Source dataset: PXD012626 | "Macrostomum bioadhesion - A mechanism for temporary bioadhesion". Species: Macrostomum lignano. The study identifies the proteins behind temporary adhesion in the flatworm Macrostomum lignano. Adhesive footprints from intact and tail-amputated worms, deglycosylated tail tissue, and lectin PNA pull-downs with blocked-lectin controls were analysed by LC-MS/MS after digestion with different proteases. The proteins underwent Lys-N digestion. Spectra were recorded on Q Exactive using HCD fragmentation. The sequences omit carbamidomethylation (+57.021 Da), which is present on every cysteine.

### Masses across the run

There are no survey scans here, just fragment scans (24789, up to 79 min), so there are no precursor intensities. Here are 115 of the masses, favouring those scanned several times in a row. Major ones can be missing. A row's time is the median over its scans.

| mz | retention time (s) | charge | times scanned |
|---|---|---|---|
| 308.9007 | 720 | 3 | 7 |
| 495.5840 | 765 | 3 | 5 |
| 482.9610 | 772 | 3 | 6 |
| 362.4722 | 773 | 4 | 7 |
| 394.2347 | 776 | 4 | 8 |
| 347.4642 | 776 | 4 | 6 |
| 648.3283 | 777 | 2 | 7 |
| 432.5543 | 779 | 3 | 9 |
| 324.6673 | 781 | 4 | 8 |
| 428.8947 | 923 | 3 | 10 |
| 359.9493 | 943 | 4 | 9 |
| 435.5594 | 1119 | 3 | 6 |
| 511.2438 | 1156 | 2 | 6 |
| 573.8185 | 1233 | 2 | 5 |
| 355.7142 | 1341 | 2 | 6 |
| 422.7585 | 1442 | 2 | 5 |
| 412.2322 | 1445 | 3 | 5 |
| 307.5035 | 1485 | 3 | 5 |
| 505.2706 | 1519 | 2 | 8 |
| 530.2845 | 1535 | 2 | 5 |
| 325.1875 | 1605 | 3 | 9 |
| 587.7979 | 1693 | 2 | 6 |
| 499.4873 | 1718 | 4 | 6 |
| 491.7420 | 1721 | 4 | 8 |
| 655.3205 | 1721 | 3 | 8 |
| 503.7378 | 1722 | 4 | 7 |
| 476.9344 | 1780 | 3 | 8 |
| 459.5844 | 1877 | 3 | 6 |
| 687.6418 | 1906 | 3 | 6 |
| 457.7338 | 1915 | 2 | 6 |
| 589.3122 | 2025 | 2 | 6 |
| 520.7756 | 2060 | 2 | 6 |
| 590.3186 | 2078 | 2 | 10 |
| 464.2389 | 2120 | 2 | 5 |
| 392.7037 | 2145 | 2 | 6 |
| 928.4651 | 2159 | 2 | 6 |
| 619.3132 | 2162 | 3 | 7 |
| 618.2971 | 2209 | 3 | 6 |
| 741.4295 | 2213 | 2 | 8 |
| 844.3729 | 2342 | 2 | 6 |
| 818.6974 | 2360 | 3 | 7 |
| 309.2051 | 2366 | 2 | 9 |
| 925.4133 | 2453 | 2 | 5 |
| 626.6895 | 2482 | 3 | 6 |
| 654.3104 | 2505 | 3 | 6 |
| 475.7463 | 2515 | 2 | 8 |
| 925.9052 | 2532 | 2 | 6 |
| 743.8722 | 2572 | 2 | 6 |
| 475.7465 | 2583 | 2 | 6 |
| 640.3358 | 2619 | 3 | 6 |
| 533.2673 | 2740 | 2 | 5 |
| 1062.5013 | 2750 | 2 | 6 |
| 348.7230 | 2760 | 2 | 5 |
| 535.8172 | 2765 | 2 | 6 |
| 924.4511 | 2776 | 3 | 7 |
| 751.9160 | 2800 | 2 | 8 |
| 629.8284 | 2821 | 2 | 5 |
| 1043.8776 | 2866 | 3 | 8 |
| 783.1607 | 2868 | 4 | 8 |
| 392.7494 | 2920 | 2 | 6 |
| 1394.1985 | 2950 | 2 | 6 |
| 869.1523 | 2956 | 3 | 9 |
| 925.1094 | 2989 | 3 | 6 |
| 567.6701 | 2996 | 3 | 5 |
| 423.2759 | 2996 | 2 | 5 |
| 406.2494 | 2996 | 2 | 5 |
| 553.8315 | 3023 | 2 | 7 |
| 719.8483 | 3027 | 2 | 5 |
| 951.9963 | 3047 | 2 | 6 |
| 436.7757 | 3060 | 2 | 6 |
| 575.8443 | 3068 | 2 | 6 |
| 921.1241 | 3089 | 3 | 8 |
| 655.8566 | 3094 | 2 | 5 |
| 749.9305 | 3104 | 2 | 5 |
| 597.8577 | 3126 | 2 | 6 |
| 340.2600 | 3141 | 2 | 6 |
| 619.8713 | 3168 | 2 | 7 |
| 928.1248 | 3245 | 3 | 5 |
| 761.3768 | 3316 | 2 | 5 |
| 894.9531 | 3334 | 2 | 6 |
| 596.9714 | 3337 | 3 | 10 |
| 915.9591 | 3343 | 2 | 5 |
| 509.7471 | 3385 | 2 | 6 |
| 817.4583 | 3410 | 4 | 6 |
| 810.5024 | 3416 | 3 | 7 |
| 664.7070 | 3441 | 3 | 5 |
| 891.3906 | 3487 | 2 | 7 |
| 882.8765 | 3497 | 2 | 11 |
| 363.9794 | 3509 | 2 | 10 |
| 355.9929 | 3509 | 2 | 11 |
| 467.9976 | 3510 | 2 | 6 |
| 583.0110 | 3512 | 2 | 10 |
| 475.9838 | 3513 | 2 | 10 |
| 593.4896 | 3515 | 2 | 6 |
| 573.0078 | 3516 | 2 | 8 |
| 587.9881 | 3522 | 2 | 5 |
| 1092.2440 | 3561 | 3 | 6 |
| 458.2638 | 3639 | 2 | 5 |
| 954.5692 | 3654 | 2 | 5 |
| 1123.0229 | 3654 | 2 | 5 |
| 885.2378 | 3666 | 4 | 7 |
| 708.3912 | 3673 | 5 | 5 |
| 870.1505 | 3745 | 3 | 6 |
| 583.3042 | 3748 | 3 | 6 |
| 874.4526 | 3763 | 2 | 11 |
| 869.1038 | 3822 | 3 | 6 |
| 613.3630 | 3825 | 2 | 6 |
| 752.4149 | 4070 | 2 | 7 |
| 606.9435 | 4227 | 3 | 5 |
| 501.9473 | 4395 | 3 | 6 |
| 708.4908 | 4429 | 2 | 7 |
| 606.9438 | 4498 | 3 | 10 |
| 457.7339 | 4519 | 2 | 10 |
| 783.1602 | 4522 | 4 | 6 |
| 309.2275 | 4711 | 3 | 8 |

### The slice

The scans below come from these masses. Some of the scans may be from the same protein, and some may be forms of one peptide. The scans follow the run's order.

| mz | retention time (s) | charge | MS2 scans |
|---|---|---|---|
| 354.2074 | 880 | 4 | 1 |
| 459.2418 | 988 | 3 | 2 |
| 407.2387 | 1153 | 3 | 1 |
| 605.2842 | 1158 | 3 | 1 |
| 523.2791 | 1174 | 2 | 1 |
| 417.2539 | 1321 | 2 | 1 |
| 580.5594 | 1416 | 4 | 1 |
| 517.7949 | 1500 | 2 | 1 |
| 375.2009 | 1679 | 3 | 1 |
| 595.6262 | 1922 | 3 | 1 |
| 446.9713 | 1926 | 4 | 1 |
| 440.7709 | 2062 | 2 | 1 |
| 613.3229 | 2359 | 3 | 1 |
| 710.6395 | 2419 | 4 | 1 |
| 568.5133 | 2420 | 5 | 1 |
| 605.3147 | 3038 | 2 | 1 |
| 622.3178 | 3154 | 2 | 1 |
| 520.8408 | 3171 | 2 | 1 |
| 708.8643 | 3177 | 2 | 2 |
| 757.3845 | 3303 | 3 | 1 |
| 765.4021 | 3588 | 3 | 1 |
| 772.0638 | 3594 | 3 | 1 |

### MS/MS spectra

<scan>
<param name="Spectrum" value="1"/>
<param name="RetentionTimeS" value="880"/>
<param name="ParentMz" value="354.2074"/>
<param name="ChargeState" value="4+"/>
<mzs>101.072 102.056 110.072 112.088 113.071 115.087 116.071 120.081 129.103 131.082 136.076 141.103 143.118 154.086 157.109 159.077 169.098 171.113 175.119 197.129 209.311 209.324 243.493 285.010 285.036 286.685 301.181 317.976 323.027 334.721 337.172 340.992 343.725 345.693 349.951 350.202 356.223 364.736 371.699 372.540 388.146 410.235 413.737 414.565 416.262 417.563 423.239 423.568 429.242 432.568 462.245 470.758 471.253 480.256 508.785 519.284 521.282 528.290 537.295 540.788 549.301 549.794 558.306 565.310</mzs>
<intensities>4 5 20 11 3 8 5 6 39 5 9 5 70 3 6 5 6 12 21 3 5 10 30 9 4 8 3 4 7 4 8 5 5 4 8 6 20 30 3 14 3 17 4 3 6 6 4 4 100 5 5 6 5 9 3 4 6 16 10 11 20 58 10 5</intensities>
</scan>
Assignment: KGLGTNDRRLQR, probability 0.99
From: Annexin (A0A1I8JGD2)
Ions assigned:
y1 +R 175.119
y3 +LQ 416.262
y4^2 +R 286.685
y5^2 +R 364.736
y5^3 243.493
y9^2 558.306
y9^3 372.540
y10^3 +L 410.235
y11^3 +G 429.242
y1-H2O 157.109
y6-NH3^2 413.737
y7-NH3^2 470.758
y8-NH3^2 521.282
y9-H2O^2 549.301
y9-NH3^2 549.794
b2-NH3 169.098
b3-H2O^2 141.103
precursor-NH3^4 349.951
internal GT-CO 131.082
internal GL-CO 143.118
internal GT 159.077
internal GL 171.113
internal GTND 388.146
imm Q 101.072
imm R-NH3 112.088
precursor-NH3^4 iso1 350.202

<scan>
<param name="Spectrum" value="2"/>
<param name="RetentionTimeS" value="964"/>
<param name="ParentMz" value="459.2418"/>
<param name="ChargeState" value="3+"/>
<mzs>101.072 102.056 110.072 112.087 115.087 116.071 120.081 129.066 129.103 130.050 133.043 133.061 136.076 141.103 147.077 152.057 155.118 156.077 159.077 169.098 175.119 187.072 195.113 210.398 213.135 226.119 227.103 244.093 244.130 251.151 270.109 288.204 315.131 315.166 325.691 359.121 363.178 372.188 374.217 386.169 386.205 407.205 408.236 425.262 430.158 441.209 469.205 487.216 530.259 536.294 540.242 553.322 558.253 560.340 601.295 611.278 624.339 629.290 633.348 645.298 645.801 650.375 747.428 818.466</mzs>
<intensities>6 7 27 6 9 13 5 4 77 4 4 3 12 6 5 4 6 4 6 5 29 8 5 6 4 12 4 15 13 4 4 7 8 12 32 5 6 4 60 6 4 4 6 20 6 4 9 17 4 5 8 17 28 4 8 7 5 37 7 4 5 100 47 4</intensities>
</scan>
Assignment: KDAGDAAPPQHLR, probability 0.99
From: Tetraspanin (BOX15_Mlig005682g1, A0A267GY32)
Ions assigned:
y1 +R 175.119
y2 +L 288.204
y3 +H 425.262
y3^2 213.135
y4 +Q 553.322
y5 +P 650.375
y5^2 325.691
y6 +P 747.428
y6^2 374.217
y7 +A 818.466
b2 +KD 244.130
b3 +A 315.166
b4 +G 372.188
b5 +D 487.216
b6 +A 558.253
b7 +A 629.290
y3-NH3 408.236
y4-NH3 536.294
y5-NH3 633.348
b2-H2O 226.119
b2-NH3 227.103
b5-H2O 469.205
b6-H2O 540.242
b7-H2O 611.278
a6 530.259
a7 601.295
internal AG 129.066
internal AP-CO 141.103
internal DA-CO 159.077
internal AP 169.098
internal DA 187.072
internal PP 195.113
internal DAG 244.093
internal HL 251.151
internal AGDA 315.131
internal DAGD 359.121
internal PQH 363.178
imm Q 101.072
imm H 110.072
imm R-NH3 112.087

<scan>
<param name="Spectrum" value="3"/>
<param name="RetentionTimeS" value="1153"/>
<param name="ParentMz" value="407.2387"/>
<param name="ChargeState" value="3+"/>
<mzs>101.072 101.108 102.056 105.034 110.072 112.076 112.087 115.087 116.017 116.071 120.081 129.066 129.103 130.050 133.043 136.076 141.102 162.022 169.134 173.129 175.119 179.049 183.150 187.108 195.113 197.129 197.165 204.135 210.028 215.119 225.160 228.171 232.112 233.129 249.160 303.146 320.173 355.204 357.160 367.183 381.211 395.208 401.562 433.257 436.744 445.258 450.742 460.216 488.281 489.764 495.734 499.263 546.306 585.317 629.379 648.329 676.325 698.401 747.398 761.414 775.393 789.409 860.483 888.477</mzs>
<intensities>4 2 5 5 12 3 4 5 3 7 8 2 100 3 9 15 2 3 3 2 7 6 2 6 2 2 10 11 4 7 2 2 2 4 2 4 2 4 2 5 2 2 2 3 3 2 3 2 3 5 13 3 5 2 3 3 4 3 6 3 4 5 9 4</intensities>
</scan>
Assignment: IYRPVCVKGK, probability 0.50; or KIYRPVCVKG, probability 0.35; or anything else, probability 0.15
Another sequence also explains some of the peaks.
Ions assigned, assuming the first:
y2 +GK 204.135
b3 +IYR 433.257
b5 +PV 629.379
b6 +C 789.409
b6^2 395.208
b7 +V 888.477
y1-H2O 129.103
y2-NH3 187.108
a2 249.160
a6 761.414
a7 860.483
precursor-NH3^3 401.562
imm K 101.108
imm R-NH3 112.087
imm C(cam) 133.043
imm Y 136.076

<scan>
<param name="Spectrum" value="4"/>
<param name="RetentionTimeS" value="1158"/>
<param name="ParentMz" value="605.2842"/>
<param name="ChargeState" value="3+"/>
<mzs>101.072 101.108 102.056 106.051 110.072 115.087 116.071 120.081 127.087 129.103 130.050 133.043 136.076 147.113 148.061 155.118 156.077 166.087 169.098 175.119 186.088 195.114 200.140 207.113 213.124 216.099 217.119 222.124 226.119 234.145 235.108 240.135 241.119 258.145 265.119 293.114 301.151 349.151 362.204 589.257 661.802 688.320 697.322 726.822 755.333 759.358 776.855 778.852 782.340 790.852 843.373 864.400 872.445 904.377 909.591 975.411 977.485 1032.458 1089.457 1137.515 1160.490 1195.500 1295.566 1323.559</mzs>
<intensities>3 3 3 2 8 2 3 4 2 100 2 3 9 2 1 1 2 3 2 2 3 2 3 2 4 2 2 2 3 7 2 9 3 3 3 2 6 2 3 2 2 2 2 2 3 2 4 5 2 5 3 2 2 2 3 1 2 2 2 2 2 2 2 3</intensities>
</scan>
Assignment: KEYANACLARCDGAKS, probability 0.99
From: Kazal-like domain-containing protein (A0A1I8H1C5)
Ions assigned:
y1 +S 106.051
y2 +K 234.145
y4 +GA 362.204
y8 864.400
y9 +L 977.485
y10 +C 1137.515
y12^2 +NA 661.802
y13^2 +A 697.322
y14^2 +Y 778.852
y15^2 +E 843.373
b2 +KE 258.145
b12^2 726.822
b13^2 +G 755.333
b14^2 +A 790.852
y2-NH3 217.119
y13-H2O^2 688.320
b2-H2O 240.135
b2-NH3 241.119
b5-NH3 589.257
b14-NH3^2 782.340
a1 101.108
internal YAN 349.151
imm E 102.056
imm C(cam) 133.043
imm Y 136.076

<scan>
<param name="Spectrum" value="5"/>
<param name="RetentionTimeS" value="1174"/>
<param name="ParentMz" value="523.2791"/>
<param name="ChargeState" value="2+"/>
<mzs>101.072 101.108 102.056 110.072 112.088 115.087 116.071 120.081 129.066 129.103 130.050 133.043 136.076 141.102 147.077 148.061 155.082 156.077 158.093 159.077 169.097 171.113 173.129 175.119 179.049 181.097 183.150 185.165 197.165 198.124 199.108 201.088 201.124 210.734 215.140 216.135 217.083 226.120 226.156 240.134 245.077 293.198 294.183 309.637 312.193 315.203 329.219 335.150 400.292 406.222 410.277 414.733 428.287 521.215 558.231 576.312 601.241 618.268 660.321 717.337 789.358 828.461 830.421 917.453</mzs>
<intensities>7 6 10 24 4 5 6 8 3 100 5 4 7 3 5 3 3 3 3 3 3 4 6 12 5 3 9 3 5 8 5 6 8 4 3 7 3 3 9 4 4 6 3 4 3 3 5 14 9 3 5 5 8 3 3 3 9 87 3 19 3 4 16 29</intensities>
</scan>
Assignment: KSIVPGECR, probability 0.99
From: Kazal-like domain-containing protein (A0A1I8H1C5)
Ions assigned:
y1 +R 175.119
y2 +C 335.150
y4 +GE 521.215
y5 +P 618.268
y5^2 309.637
y6 +V 717.337
y7 +I 830.421
y8 +S 917.453
b2 +KS 216.135
b3 +I 329.219
b4 +V 428.287
y1-NH3 158.093
y5-NH3 601.241
b2-H2O 198.124
b2-NH3 199.108
b3-NH3 312.193
b4-H2O 410.277
a1 101.108
a4 400.292
internal PG 155.082
internal SI-CO 173.129
internal SI 201.124
imm E 102.056
imm R-NH3 112.088
imm C(cam) 133.043

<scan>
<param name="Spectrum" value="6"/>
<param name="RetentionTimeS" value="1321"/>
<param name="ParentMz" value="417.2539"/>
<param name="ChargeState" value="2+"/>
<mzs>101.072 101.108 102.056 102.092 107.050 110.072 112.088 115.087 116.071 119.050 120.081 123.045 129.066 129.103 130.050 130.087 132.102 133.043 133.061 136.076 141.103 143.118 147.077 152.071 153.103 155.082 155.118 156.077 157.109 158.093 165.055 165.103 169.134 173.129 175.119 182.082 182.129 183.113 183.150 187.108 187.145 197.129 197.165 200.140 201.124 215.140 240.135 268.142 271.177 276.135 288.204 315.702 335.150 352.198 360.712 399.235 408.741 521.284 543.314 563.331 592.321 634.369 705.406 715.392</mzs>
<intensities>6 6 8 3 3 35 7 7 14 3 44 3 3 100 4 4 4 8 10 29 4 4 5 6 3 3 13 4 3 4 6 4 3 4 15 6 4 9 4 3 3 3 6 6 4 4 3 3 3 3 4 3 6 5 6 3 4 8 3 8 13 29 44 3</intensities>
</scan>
Assignment: KAAFQRL, probability 0.99
From: Annexin (A0A1I8JGD2)
Ions assigned:
y1 +L 132.102
y2 +R 288.204
y4 +FQ 563.331
y5 +A 634.369
y6 +A 705.406
b2 +KA 200.140
b3 +A 271.177
y3-NH3 399.235
b2-H2O 182.129
b2-NH3 183.113
a1 101.108
precursor-NH3^2 408.741
imm Q 101.072
imm R-NH3 112.088
imm F 120.081

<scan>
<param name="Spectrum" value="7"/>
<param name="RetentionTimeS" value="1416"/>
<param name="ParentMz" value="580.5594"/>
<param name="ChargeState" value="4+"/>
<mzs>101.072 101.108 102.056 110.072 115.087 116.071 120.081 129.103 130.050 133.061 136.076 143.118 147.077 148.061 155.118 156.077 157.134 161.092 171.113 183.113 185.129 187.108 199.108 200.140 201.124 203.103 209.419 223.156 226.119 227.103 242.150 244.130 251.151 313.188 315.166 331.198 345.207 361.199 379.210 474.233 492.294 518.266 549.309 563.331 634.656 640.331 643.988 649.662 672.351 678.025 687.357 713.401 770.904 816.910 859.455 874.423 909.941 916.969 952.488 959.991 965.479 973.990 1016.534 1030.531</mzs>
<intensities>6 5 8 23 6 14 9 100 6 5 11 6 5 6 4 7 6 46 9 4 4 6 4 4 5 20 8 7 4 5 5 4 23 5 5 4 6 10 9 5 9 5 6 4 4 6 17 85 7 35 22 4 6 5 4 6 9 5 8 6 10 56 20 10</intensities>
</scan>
Assignment: KADYEGRSKPSQIRESNIVAA, probability 0.90
From: T-complex protein 1 subunit delta (A0A1I8G011)
Ions assigned:
y2 +AA 161.092
b2 +KA 200.140
b3 +D 315.166
b9^2 518.266
b16^2 916.969
b17^2 +N 973.990
b17^3 649.662
b18^2 +I 1030.531
b18^3 687.357
y3-H2O 242.150
b2-NH3 183.113
b17-NH3^2 965.479
a1 101.108
internal SKP 313.188
imm Q 101.072
imm E 102.056
imm Y 136.076

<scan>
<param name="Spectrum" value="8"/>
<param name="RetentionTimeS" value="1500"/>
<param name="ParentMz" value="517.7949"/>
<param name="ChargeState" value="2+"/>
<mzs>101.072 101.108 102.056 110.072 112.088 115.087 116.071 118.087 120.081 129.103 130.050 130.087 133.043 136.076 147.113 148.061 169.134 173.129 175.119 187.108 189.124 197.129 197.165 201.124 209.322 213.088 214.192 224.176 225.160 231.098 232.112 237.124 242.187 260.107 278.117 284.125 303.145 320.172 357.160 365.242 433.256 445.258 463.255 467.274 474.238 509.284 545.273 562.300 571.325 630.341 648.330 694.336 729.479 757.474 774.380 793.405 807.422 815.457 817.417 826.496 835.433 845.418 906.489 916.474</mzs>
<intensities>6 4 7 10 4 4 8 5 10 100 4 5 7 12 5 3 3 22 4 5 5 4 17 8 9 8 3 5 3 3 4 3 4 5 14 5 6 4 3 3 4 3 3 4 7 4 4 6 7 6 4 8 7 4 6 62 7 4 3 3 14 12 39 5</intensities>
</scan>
Assignment: KIYRPVCV, probability 0.99
From: Kazal-like domain-containing protein (A0A1I8H1C5)
Ions assigned:
y1 +V 118.087
y2 +C 278.117
y4 +PV 474.238
y5 +R 630.341
y6 +Y 793.405
y7 +I 906.489
b2 +KI 242.187
b6 757.474
y2-H2O 260.107
b2-H2O 224.176
b2-NH3 225.160
a1 101.108
a2 214.192
a6 729.479
precursor-NH3^2 509.284
internal PVC 357.160
internal IYR 433.256
imm R-NH3 112.088
imm C(cam) 133.043
imm Y 136.076

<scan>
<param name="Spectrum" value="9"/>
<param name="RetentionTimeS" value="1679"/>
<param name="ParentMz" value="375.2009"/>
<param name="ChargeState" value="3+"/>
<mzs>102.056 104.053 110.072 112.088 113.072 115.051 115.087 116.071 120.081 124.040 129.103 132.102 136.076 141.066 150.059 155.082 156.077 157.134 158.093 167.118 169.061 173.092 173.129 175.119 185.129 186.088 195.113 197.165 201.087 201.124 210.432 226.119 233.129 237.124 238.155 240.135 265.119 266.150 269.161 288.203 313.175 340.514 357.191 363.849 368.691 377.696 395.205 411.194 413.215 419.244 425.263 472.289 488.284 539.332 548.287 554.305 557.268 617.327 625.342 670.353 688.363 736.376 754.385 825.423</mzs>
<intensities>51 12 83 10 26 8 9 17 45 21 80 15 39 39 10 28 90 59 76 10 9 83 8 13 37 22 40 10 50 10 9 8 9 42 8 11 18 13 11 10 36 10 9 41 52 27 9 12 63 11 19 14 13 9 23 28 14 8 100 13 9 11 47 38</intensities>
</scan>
Assignment: NALAEAERLH, probability 0.99
From: Annexin (A0A1I8JGD2)
Ions assigned:
y1 +H 156.077
y2 +L 269.161
y3 +R 425.263
y4 +E 554.305
y5 +A 625.342
y5^2 313.175
y6 +E 754.385
y6^2 377.696
y7 +A 825.423
y7^2 413.215
b2 +NA 186.088
y6-H2O 736.376
y6-H2O^2 368.691
b2-NH3 169.061
a2 158.093
internal AL-CO 157.134
internal AE-CO 173.092
internal AL 185.129
internal AE 201.087
internal AER 357.191
imm E 102.056
imm H 110.072
imm R-NH3 112.088

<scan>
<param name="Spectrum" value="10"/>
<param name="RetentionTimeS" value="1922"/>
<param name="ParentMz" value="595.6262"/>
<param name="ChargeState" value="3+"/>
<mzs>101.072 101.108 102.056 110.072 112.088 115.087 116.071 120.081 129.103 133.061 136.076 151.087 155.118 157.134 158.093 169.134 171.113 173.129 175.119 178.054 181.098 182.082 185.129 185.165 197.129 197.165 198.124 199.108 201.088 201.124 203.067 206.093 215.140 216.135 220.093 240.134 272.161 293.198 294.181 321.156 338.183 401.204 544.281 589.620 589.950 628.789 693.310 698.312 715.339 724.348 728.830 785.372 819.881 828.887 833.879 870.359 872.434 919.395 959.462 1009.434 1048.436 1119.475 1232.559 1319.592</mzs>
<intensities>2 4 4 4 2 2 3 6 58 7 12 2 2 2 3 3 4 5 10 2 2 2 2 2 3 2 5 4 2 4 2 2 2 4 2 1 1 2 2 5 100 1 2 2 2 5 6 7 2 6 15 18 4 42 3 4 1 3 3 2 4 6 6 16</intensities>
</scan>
Assignment: KSLAEMVRGDTSGDYR, probability 0.99
From: Annexin (A0A1I8JGD2)
Ions assigned:
y1 +R 175.119
y2 +Y 338.183
y6 698.312
y8 +GD 870.359
y11^2 +MVR 628.789
y12^2 +E 693.310
y13^2 +A 728.830
y14^2 +L 785.372
y15^2 +S 828.887
b2 +KS 216.135
b10^2 544.281
b14^2 724.348
y1-NH3 158.093
y2-NH3 321.156
y9-NH3 1009.434
y15-H2O^2 819.881
b2-H2O 198.124
b2-NH3 199.108
b14-H2O^2 715.339
a1 101.108
precursor-H2O^3 589.620
precursor-NH3^3 589.950
internal LA-CO 157.134
internal SL-CO 173.129
internal LA 185.129
internal AE 201.088
internal SL 201.124
internal SLA 272.161
internal SLAE 401.204
imm E 102.056
imm R-NH3 112.088
imm Y 136.076

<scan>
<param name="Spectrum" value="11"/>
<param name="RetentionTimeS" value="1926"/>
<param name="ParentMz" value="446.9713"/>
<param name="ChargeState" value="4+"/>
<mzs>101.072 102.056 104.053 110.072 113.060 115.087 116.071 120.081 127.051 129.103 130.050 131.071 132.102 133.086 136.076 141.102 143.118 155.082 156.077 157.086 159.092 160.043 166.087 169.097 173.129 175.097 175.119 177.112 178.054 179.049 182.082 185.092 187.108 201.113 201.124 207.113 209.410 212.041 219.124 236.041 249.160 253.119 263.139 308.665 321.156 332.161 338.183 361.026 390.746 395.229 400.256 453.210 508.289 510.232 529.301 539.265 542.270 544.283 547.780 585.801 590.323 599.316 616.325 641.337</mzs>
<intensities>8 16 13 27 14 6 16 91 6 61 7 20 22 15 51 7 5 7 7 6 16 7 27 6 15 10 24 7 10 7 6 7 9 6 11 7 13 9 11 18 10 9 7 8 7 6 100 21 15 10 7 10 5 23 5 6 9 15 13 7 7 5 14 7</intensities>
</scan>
Same neutral mass as scan 10, at another charge and at about the same time. The peaks in common include that scan's b10^2, y1 and y2.
Assignment: KSLAEMVRGDTSGDYR, probability 0.90
From: Annexin (A0A1I8JGD2)
Ions assigned:
y1 +R 175.119
y2 +Y 338.183
y3 +D 453.210
y4 +G 510.232
b4 400.256
b5 +E 529.301
b10^2 544.283
y2-NH3 321.156
b11-H2O^2 585.801
imm E 102.056
imm M 104.053
imm Y 136.076

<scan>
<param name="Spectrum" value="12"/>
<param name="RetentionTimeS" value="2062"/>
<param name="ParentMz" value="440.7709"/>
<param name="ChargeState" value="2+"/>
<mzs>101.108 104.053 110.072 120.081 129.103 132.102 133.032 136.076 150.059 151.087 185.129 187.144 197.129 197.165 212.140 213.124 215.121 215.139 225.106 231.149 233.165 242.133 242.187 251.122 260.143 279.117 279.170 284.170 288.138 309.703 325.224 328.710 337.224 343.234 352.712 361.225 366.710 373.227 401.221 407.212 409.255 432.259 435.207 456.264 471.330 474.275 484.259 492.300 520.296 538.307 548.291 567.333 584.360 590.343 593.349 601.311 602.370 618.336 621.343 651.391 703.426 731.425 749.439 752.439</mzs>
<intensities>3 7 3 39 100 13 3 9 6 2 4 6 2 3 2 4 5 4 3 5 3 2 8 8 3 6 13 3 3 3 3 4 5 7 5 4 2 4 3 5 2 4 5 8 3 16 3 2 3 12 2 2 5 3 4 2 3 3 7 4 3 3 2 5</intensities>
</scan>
Assignment: KTLFMKL, probability 0.65; or KTFLMKL, probability 0.05; or anything else, probability 0.30
These differ by one swap of neighbours.
Ions assigned, assuming the first:
y1 +L 132.102
y4 +FMK 538.307
y5 +L 651.391
y6 +T 752.439
b3 +KTL 343.234
b5 +FM 621.343
b6 +K 749.439
y2-H2O 242.187
y3-H2O 373.227
y4-H2O 520.296
b2-H2O 212.140
b2-NH3 213.124
b3-H2O 325.224
b6-H2O 731.425
b6-NH3^2 366.710
a1 101.108
a5 593.349
precursor-NH3^2 432.259
internal FMK 407.212
imm M 104.053
imm F 120.081

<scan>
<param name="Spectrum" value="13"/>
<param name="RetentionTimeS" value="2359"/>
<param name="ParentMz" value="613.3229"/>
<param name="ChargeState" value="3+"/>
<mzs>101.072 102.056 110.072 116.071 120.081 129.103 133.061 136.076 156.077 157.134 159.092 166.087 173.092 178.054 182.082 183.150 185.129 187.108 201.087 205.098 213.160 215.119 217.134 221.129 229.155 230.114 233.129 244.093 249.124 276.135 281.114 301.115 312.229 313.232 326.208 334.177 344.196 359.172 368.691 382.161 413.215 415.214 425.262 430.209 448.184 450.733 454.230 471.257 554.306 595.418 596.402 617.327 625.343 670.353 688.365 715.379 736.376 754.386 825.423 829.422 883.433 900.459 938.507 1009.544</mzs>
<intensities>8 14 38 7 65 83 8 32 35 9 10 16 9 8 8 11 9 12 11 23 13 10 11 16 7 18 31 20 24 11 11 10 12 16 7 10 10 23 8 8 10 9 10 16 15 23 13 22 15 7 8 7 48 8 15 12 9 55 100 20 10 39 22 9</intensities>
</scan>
Relative to scan 9, the neutral mass is about 714.37 Da heavier. Recurring here: scan 9's y1, y3, y4, y5, y6, y7 and y7^2. Moved by the same mass: that scan's b2 to 900.459 (b8 here).
Assignment: KVDQPFNALAEAERLH, probability 0.99
From: Annexin (A0A1I8JGD2)
Ions assigned:
y1 +H 156.077
y3 +RL 425.262
y4 +E 554.306
y5 +A 625.343
y6 +E 754.386
y7 +A 825.423
y7^2 413.215
y8 +L 938.507
y9 +A 1009.544
b4 471.257
b6 +PF 715.379
b7 +N 829.422
b7^2 415.214
b8 +A 900.459
b8^2 450.733
y6-H2O 736.376
y6-H2O^2 368.691
b4-NH3 454.230
b8-NH3 883.433
internal AL-CO 157.134
internal AE-CO 173.092
internal AL 185.129
internal AE 201.087
internal DQ 244.093
internal PFN 359.172
internal PFNA 430.209
imm Q 101.072
imm E 102.056
imm H 110.072
imm F 120.081

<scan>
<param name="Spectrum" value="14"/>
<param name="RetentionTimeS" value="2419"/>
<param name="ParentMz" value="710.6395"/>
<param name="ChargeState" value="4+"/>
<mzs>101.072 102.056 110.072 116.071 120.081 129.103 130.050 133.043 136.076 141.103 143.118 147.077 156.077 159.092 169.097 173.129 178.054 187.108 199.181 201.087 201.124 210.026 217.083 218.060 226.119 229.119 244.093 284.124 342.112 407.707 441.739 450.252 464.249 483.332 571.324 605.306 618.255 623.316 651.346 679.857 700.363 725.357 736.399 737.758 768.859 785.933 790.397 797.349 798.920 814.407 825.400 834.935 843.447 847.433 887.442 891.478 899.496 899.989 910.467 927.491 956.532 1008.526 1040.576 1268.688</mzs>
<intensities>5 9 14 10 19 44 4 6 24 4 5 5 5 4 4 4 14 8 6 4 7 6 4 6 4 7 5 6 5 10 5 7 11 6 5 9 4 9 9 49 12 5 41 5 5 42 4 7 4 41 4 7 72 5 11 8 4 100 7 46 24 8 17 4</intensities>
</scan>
Assignment: KGIGTNENLIIDVLGHRPSHQRAEIA as its M+1 isotope, probability 0.90
From: Annexin (A0A1I8JGD2)
Ions assigned:
y9 1008.526
y11^2 +HR 651.346
y12^2 +G 679.857
y13^2 +L 736.399
y14^2 +V 785.933
y15^2 +D 843.447
y16^2 +I 899.989
y17^2 +I 956.532
b6 571.324
b7 +E 700.363
b8 +N 814.407
b8^2 407.707
b9 +L 927.491
b9^2 464.249
b10 +I 1040.576
b12 +ID 1268.688
y15-NH3^2 834.935
y16-NH3^2 891.478
b2-NH3 169.097
b3-H2O^2 141.103
b9-NH3 910.467
a9 899.496
internal AE 201.087
internal ID-CO 201.124
internal ID 229.119
internal NE 244.093
imm Q 101.072
imm E 102.056
imm H 110.072

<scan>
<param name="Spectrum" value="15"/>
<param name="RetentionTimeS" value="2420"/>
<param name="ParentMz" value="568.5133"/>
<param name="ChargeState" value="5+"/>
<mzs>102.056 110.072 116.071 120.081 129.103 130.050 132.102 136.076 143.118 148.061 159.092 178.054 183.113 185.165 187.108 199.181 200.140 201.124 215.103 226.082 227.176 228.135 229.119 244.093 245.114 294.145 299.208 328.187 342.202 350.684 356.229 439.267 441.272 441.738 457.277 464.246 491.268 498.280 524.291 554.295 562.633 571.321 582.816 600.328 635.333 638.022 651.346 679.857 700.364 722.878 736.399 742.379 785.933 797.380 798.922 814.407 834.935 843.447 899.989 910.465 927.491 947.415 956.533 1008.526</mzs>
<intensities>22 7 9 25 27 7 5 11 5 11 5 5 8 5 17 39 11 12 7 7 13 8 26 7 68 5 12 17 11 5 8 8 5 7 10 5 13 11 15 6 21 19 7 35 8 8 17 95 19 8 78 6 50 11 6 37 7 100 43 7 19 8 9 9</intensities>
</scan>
Assignment: KGIGTNENLIIDVLGHRPSHQRAEIA, probability 0.99
From: Annexin (A0A1I8JGD2)
Ions assigned:
y9 1008.526
y10^2 +R 582.816
y11^2 +H 651.346
y12^2 +G 679.857
y13^2 +L 736.399
y13^3 491.268
y14^2 +V 785.933
y14^3 524.291
y15^2 +D 843.447
y15^3 562.633
y16^2 +I 899.989
y16^3 600.328
y17^2 +I 956.533
y17^3 638.022
b3 +KGI 299.208
b4 +G 356.229
b5 +T 457.277
b6 +N 571.321
b7 +E 700.364
b7^2 350.684
b8 +N 814.407
b9 +L 927.491
b9^2 464.246
y15-NH3^2 834.935
b5-H2O 439.267
b6-NH3 554.295
b8-NH3 797.380
b9-NH3 910.465
internal DV-CO 187.108
internal LI-CO 199.181
internal NL-CO 200.140
internal ID-CO 201.124
internal DV 215.103
internal NE-H2O 226.082
internal LI 227.176
internal NL 228.135
internal ID 229.119
internal NE 244.093
internal IDV 328.187
internal IID 342.202
internal IIDV 441.272
imm E 102.056
imm H 110.072

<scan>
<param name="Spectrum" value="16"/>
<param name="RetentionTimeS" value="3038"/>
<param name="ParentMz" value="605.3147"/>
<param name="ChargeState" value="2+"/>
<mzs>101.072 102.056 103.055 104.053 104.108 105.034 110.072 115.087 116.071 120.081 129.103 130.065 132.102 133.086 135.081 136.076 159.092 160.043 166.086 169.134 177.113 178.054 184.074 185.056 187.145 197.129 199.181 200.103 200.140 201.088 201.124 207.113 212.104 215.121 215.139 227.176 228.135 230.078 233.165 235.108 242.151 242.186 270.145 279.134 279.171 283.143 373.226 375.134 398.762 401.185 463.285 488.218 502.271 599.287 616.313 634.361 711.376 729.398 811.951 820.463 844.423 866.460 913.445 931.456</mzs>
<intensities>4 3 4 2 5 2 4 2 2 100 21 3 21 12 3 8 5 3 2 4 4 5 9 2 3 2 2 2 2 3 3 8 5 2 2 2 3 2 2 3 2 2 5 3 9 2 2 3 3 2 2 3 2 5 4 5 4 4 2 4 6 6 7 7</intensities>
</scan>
Assignment: KLMENIDSFL, probability 0.99
From: Uncharacterized protein (BOX15_Mlig015977g1, A0A267DB25)
Ions assigned:
y1 +L 132.102
y2 +F 279.171
b2 +KL 242.186
b3 +M 373.226
b4 +E 502.271
b5 +N 616.313
b6 +I 729.398
b7 +D 844.423
b8 +S 931.456
b5-NH3 599.287
b8-H2O 913.445
internal NI-CO 200.140
internal SF-CO 207.113
internal NI 228.135
internal SF 235.108
internal MEN 375.134
internal LMEN 488.218
imm E 102.056
imm M 104.053
imm F 120.081

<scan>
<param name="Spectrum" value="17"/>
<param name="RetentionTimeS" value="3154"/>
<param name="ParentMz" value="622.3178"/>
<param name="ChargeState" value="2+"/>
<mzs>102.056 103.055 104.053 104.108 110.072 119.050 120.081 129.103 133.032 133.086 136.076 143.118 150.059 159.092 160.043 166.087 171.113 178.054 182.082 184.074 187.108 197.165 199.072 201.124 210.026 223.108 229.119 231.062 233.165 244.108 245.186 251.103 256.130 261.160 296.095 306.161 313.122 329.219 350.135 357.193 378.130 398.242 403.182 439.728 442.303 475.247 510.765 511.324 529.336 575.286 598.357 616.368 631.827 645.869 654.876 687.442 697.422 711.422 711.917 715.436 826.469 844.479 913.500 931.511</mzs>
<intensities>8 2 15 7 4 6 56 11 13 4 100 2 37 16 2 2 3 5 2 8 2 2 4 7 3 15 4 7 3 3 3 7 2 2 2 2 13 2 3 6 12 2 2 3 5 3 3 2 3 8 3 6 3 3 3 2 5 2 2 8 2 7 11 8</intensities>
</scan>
Assignment: KSLLSSVESYM, probability 0.99
From: Tetraspanin (BOX15_Mlig005682g1, A0A267GY32)
Ions assigned:
y1 +M 150.059
y2 +Y 313.122
b3 +KSL 329.219
b4 +L 442.303
b5 +S 529.336
b6 +S 616.368
b7 +V 715.436
b8 +E 844.479
b9 +S 931.511
b5-H2O 511.324
b6-H2O 598.357
b7-H2O 697.422
b8-H2O 826.469
b9-H2O 913.500
a7 687.442
internal SV 187.108
internal SL 201.124
internal SY-CO 223.108
internal VE 229.119
internal SY 251.103
internal SSVE 403.182
imm E 102.056
imm M 104.053
imm Y 136.076

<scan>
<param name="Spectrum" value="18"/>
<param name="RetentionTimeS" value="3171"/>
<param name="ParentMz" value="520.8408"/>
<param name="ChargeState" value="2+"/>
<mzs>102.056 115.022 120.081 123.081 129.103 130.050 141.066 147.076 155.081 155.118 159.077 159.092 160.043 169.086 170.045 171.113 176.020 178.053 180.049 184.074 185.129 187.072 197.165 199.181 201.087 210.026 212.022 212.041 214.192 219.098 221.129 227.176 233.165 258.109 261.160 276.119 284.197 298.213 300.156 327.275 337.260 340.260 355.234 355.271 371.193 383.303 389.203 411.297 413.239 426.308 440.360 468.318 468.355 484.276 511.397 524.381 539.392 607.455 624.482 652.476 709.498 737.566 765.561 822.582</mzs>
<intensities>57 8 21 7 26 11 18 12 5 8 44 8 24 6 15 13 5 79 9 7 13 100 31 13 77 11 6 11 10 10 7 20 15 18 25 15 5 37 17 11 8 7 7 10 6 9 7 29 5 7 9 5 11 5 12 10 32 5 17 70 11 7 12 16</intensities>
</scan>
Assignment: KILLALLGEA, probability 0.99
From: Annexin (A0A1I8JGD2)
Ions assigned:
y2 +EA 219.098
y3 +G 276.119
y4 +L 389.203
b3 +KIL 355.271
b4 +L 468.355
b5 +A 539.392
b6 +L 652.476
b7 +L 765.561
b8 +G 822.582
y2-H2O 201.087
y3-H2O 258.109
y4-H2O 371.193
y5-H2O 484.276
b3-H2O 337.260
a2 214.192
a3 327.275
a4 440.360
a5 511.397
a6 624.482
a7 737.566
internal LLG 284.197
internal LLA 298.213
internal LGE 300.156
internal ILL 340.260
internal ALLG 355.234
internal ILLA 411.297
internal LLGE 413.239
imm E 102.056

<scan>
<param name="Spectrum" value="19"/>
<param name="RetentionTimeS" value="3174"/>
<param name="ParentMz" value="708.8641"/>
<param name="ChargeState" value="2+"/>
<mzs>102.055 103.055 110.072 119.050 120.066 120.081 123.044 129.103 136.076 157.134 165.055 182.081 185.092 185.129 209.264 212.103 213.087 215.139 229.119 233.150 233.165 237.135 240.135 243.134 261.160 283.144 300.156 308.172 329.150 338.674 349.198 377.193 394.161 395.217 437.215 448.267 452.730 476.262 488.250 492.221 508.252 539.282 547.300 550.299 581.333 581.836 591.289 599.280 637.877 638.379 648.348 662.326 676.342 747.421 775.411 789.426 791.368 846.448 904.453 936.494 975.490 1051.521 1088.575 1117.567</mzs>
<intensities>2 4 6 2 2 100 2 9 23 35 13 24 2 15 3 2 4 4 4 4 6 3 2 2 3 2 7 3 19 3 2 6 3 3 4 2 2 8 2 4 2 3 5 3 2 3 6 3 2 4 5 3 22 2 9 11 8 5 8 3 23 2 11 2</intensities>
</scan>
Assignment: AIDPAAHVAELFY, probability 0.99
From: Annexin (A0A1I8JGD2)
Ions assigned:
y1 +Y 182.081
y2 +F 329.150
y10 1117.567
b2 +AI 185.129
b3 +D 300.156
b6 +PAA 539.282
b7 +H 676.342
b7^2 338.674
b8 +V 775.411
b9 +A 846.448
b10 +E 975.490
b10^2 488.250
b11 +L 1088.575
a2 157.134
a7 648.348
a8 747.421
internal DP-CO 185.092
internal DP 213.087
internal EL-CO 215.139
internal ID 229.119
internal LF-CO 233.165
internal HV 237.135
internal PAA 240.135
internal EL 243.134
internal LF 261.160
internal AHV 308.172
internal PAAH 377.193
internal HVAE 437.215
internal PAAHV 476.262
internal PAAHVA 547.300
imm E 102.055
imm H 110.072
imm F 120.081
imm Y 136.076

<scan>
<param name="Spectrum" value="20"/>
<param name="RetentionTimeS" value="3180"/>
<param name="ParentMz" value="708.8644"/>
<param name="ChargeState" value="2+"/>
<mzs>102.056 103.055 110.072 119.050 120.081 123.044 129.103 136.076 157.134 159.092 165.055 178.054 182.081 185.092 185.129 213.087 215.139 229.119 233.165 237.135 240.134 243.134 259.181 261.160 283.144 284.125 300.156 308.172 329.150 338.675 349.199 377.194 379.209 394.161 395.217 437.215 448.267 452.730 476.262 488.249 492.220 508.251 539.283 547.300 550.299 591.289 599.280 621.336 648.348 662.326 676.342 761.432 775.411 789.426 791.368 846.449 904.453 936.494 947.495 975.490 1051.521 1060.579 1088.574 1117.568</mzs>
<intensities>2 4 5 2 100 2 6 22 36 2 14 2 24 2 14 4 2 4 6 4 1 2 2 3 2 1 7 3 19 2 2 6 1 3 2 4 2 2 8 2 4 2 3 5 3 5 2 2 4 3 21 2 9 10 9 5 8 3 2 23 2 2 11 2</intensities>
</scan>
The same precursor as scan 19 and at about the same time. The peaks in common include that scan's b8, b9, b10, b10^2, b11, y1, y2 and y10.
Assignment: AIDPAAHVAELFY, probability 0.99
From: Annexin (A0A1I8JGD2)
Ions assigned:
y1 +Y 182.081
y2 +F 329.150
y10 1117.568
b2 +AI 185.129
b3 +D 300.156
b6 +PAA 539.283
b7 +H 676.342
b7^2 338.675
b8 +V 775.411
b9 +A 846.449
b10 +E 975.490
b10^2 488.249
b11 +L 1088.574
a2 157.134
a7 648.348
a10 947.495
a11 1060.579
internal DP-CO 185.092
internal DP 213.087
internal EL-CO 215.139
internal ID 229.119
internal LF-CO 233.165
internal HV 237.135
internal PAA 240.134
internal EL 243.134
internal LF 261.160
internal DPA 284.125
internal AHV 308.172
internal PAAH 377.194
internal AAHV 379.209
internal HVAE 437.215
internal PAAHV 476.262
internal PAAHVA 547.300
imm E 102.056
imm H 110.072
imm F 120.081
imm Y 136.076

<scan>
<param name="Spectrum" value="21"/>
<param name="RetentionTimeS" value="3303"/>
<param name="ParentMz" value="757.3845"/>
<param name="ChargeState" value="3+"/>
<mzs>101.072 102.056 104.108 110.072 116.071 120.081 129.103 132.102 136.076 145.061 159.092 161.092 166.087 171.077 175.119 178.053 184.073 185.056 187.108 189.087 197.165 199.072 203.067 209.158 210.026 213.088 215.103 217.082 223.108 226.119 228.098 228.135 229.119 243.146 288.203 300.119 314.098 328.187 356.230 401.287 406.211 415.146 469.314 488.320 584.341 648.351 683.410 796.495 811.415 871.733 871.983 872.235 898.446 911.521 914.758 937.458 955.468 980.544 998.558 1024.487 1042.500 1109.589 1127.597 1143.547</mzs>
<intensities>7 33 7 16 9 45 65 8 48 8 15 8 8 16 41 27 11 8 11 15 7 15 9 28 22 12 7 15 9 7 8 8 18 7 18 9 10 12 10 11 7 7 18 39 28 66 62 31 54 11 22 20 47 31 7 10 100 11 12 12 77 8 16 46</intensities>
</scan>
Assignment: KNLLDVIDSETSGSYCSLLR, probability 0.99
From: Annexin (A0A1I8JGD2)
Ions assigned:
y1 +R 175.119
y2 +L 288.203
y3 +L 401.287
y4 +S 488.320
y5 +C 648.351
y6 +Y 811.415
y6^2 406.211
y7 +S 898.446
y8 +G 955.468
y9 +S 1042.500
y10 +T 1143.547
b2 +KN 243.146
b3 +L 356.230
b4 +L 469.314
b5 +D 584.341
b6 +V 683.410
b7 +I 796.495
b8 +D 911.521
b9 +S 998.558
b10 +E 1127.597
y8-H2O 937.458
y9-H2O 1024.487
b2-NH3 226.119
b9-H2O 980.544
b10-H2O 1109.589
internal SG 145.061
internal TS-CO 161.092
internal TS-H2O 171.077
internal DS-H2O 185.056
internal DV-CO 187.108
internal TS 189.087
internal SE-H2O 199.072
internal DS 203.067
internal DV 215.103
internal SE 217.082
internal NL 228.135
internal LD 229.119
internal LDV 328.187
imm E 102.056
imm Y 136.076

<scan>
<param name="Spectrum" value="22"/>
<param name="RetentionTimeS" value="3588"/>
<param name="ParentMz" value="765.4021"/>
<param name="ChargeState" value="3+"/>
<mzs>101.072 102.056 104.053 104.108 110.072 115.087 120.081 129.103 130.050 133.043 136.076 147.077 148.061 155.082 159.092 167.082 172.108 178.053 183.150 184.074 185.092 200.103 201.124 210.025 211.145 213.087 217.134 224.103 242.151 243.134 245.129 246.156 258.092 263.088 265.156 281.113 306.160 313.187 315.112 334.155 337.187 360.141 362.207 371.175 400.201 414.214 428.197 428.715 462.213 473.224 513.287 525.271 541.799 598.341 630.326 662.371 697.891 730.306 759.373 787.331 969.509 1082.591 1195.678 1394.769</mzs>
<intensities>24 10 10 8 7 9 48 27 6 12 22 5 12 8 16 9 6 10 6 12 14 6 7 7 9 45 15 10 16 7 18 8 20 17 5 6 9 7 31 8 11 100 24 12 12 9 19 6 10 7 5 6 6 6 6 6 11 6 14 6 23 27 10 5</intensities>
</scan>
Assignment: KAMVAEEPLLLQALGPCLPDE, probability 0.99
From: EF-hand domain-containing protein (A0A1I8HAK2)
Ions assigned:
y1 +E 148.061
y2 +D 263.088
y3 +P 360.141
y4 +L 473.224
y6 +PC 730.306
y7 +G 787.331
b6 630.326
b7 +E 759.373
b8^2 +P 428.715
b9 +L 969.509
b10 +L 1082.591
b10^2 541.799
b11 +L 1195.678
b11^2 598.341
b12^2 +Q 662.371
b13 +A 1394.769
b13^2 697.891
y1-H2O 130.050
internal ALG 242.151
internal LQA 313.187
internal GPC 315.112
internal PCL 371.175
internal LGPC 428.197
imm Q 101.072
imm E 102.056
imm M 104.053
imm C(cam) 133.043

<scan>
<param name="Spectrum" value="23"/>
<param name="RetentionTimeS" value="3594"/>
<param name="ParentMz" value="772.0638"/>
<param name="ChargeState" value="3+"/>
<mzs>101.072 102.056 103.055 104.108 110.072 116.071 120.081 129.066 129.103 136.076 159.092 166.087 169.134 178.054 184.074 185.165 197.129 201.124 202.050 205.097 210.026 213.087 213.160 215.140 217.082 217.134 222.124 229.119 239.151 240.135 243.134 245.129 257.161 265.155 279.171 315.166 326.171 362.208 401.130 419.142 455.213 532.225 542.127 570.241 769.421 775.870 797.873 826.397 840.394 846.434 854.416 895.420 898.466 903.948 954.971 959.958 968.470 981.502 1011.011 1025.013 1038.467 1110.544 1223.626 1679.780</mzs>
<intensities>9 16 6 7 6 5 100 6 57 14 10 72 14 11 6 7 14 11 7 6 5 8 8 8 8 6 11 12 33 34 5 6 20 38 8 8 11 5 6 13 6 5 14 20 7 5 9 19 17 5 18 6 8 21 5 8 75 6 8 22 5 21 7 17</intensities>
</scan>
Assignment: KQPVEEDPDEGVRDLVEIVF as its M+1 isotope, probability 0.90
From: EF-hand domain-containing protein (A0A1I8HAK2)
Ions assigned:
y1 +F 166.087
y2 +V 265.155
b2 +KQ 257.161
b7 826.397
b9 +PD 1038.467
b14^2 797.873
b15^2 +L 854.416
b16^2 +V 903.948
b17^2 +E 968.470
b18^2 +I 1025.013
b2-H2O 239.151
b2-NH3 240.135
b17-NH3^2 959.958
internal PV-CO 169.134
internal LV-CO 185.165
internal PV 197.129
internal VE-CO 201.124
internal DP 213.087
internal LV 213.160
internal EI-CO 215.140
internal VE 229.119
internal EI 243.134
internal PVE 326.171
internal PVEE 455.213
internal PVEED 570.241
imm Q 101.072
imm E 102.056
imm F 120.081

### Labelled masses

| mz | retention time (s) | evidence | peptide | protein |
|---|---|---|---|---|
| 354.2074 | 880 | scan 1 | KGLGTNDRRLQR | Annexin (A0A1I8JGD2) |
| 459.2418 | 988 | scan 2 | KDAGDAAPPQHLR | Tetraspanin (A0A267GY32) |
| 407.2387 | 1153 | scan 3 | IYRPVCVKGK (uncertain) | - |
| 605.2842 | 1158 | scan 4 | KEYANACLARCDGAKS | Kazal-like domain-containing protein (A0A1I8H1C5) |
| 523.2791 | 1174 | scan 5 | KSIVPGECR | Kazal-like domain-containing protein (A0A1I8H1C5) |
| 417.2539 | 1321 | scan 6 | KAAFQRL | Annexin (A0A1I8JGD2) |
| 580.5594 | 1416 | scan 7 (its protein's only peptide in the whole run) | KADYEGRSKPSQIRESNIVAA | T-complex protein 1 subunit delta (A0A1I8G011) (rests on one peptide) |
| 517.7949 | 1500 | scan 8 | KIYRPVCV | Kazal-like domain-containing protein (A0A1I8H1C5) |
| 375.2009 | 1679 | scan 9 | NALAEAERLH | Annexin (A0A1I8JGD2) |
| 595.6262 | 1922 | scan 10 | KSLAEMVRGDTSGDYR | Annexin (A0A1I8JGD2) |
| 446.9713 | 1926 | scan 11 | KSLAEMVRGDTSGDYR | Annexin (A0A1I8JGD2) |
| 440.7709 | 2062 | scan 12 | KTLFMKL (uncertain) | - |
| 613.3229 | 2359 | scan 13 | KVDQPFNALAEAERLH | Annexin (A0A1I8JGD2) |
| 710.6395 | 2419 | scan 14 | KGIGTNENLIIDVLGHRPSHQRAEIA as its M+1 isotope | Annexin (A0A1I8JGD2) |
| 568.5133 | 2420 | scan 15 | KGIGTNENLIIDVLGHRPSHQRAEIA | Annexin (A0A1I8JGD2) |
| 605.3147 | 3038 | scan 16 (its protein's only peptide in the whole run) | KLMENIDSFL | Uncharacterized protein (A0A267DB25) (rests on one peptide) |
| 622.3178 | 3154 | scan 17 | KSLLSSVESYM | Tetraspanin (A0A267GY32) |
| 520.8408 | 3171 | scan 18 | KILLALLGEA | Annexin (A0A1I8JGD2) |
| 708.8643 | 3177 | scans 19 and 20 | AIDPAAHVAELFY | Annexin (A0A1I8JGD2) |
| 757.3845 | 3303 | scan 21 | KNLLDVIDSETSGSYCSLLR | Annexin (A0A1I8JGD2) |
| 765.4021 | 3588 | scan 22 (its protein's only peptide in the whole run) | KAMVAEEPLLLQALGPCLPDE | EF-hand domain-containing protein (A0A1I8HAK2) (rests on one peptide) |
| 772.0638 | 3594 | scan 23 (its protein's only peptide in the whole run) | KQPVEEDPDEGVRDLVEIVF as its M+1 isotope | EF-hand domain-containing protein (A0A1I8HAK2) (rests on one peptide) |

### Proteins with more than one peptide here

- Scans 1, 6, 9, 10, 11, 13, 14, 15, 18, 19, 20 and 21: 9 peptides of Annexin (A0A1I8JGD2). These scans cover residues 5-20, 24-49, 214-233, 239-251, 255-266, 280-286 and 289-314 of its 314 residues.
- Scans 2 and 17: 2 peptides of Tetraspanin (BOX15_Mlig005682g1, A0A267GY32). These scans cover residues 98-121 of its 229 residues.
- Scans 4, 5 and 8: 3 peptides of Kazal-like domain-containing protein (A0A1I8H1C5). These scans cover residues 102-110, 199-206 and 210-225 of its 1089 residues.
- Scans 22 and 23: 2 peptides of EF-hand domain-containing protein (A0A1I8HAK2). These scans cover residues 155-174 and 191-211 of its 239 residues.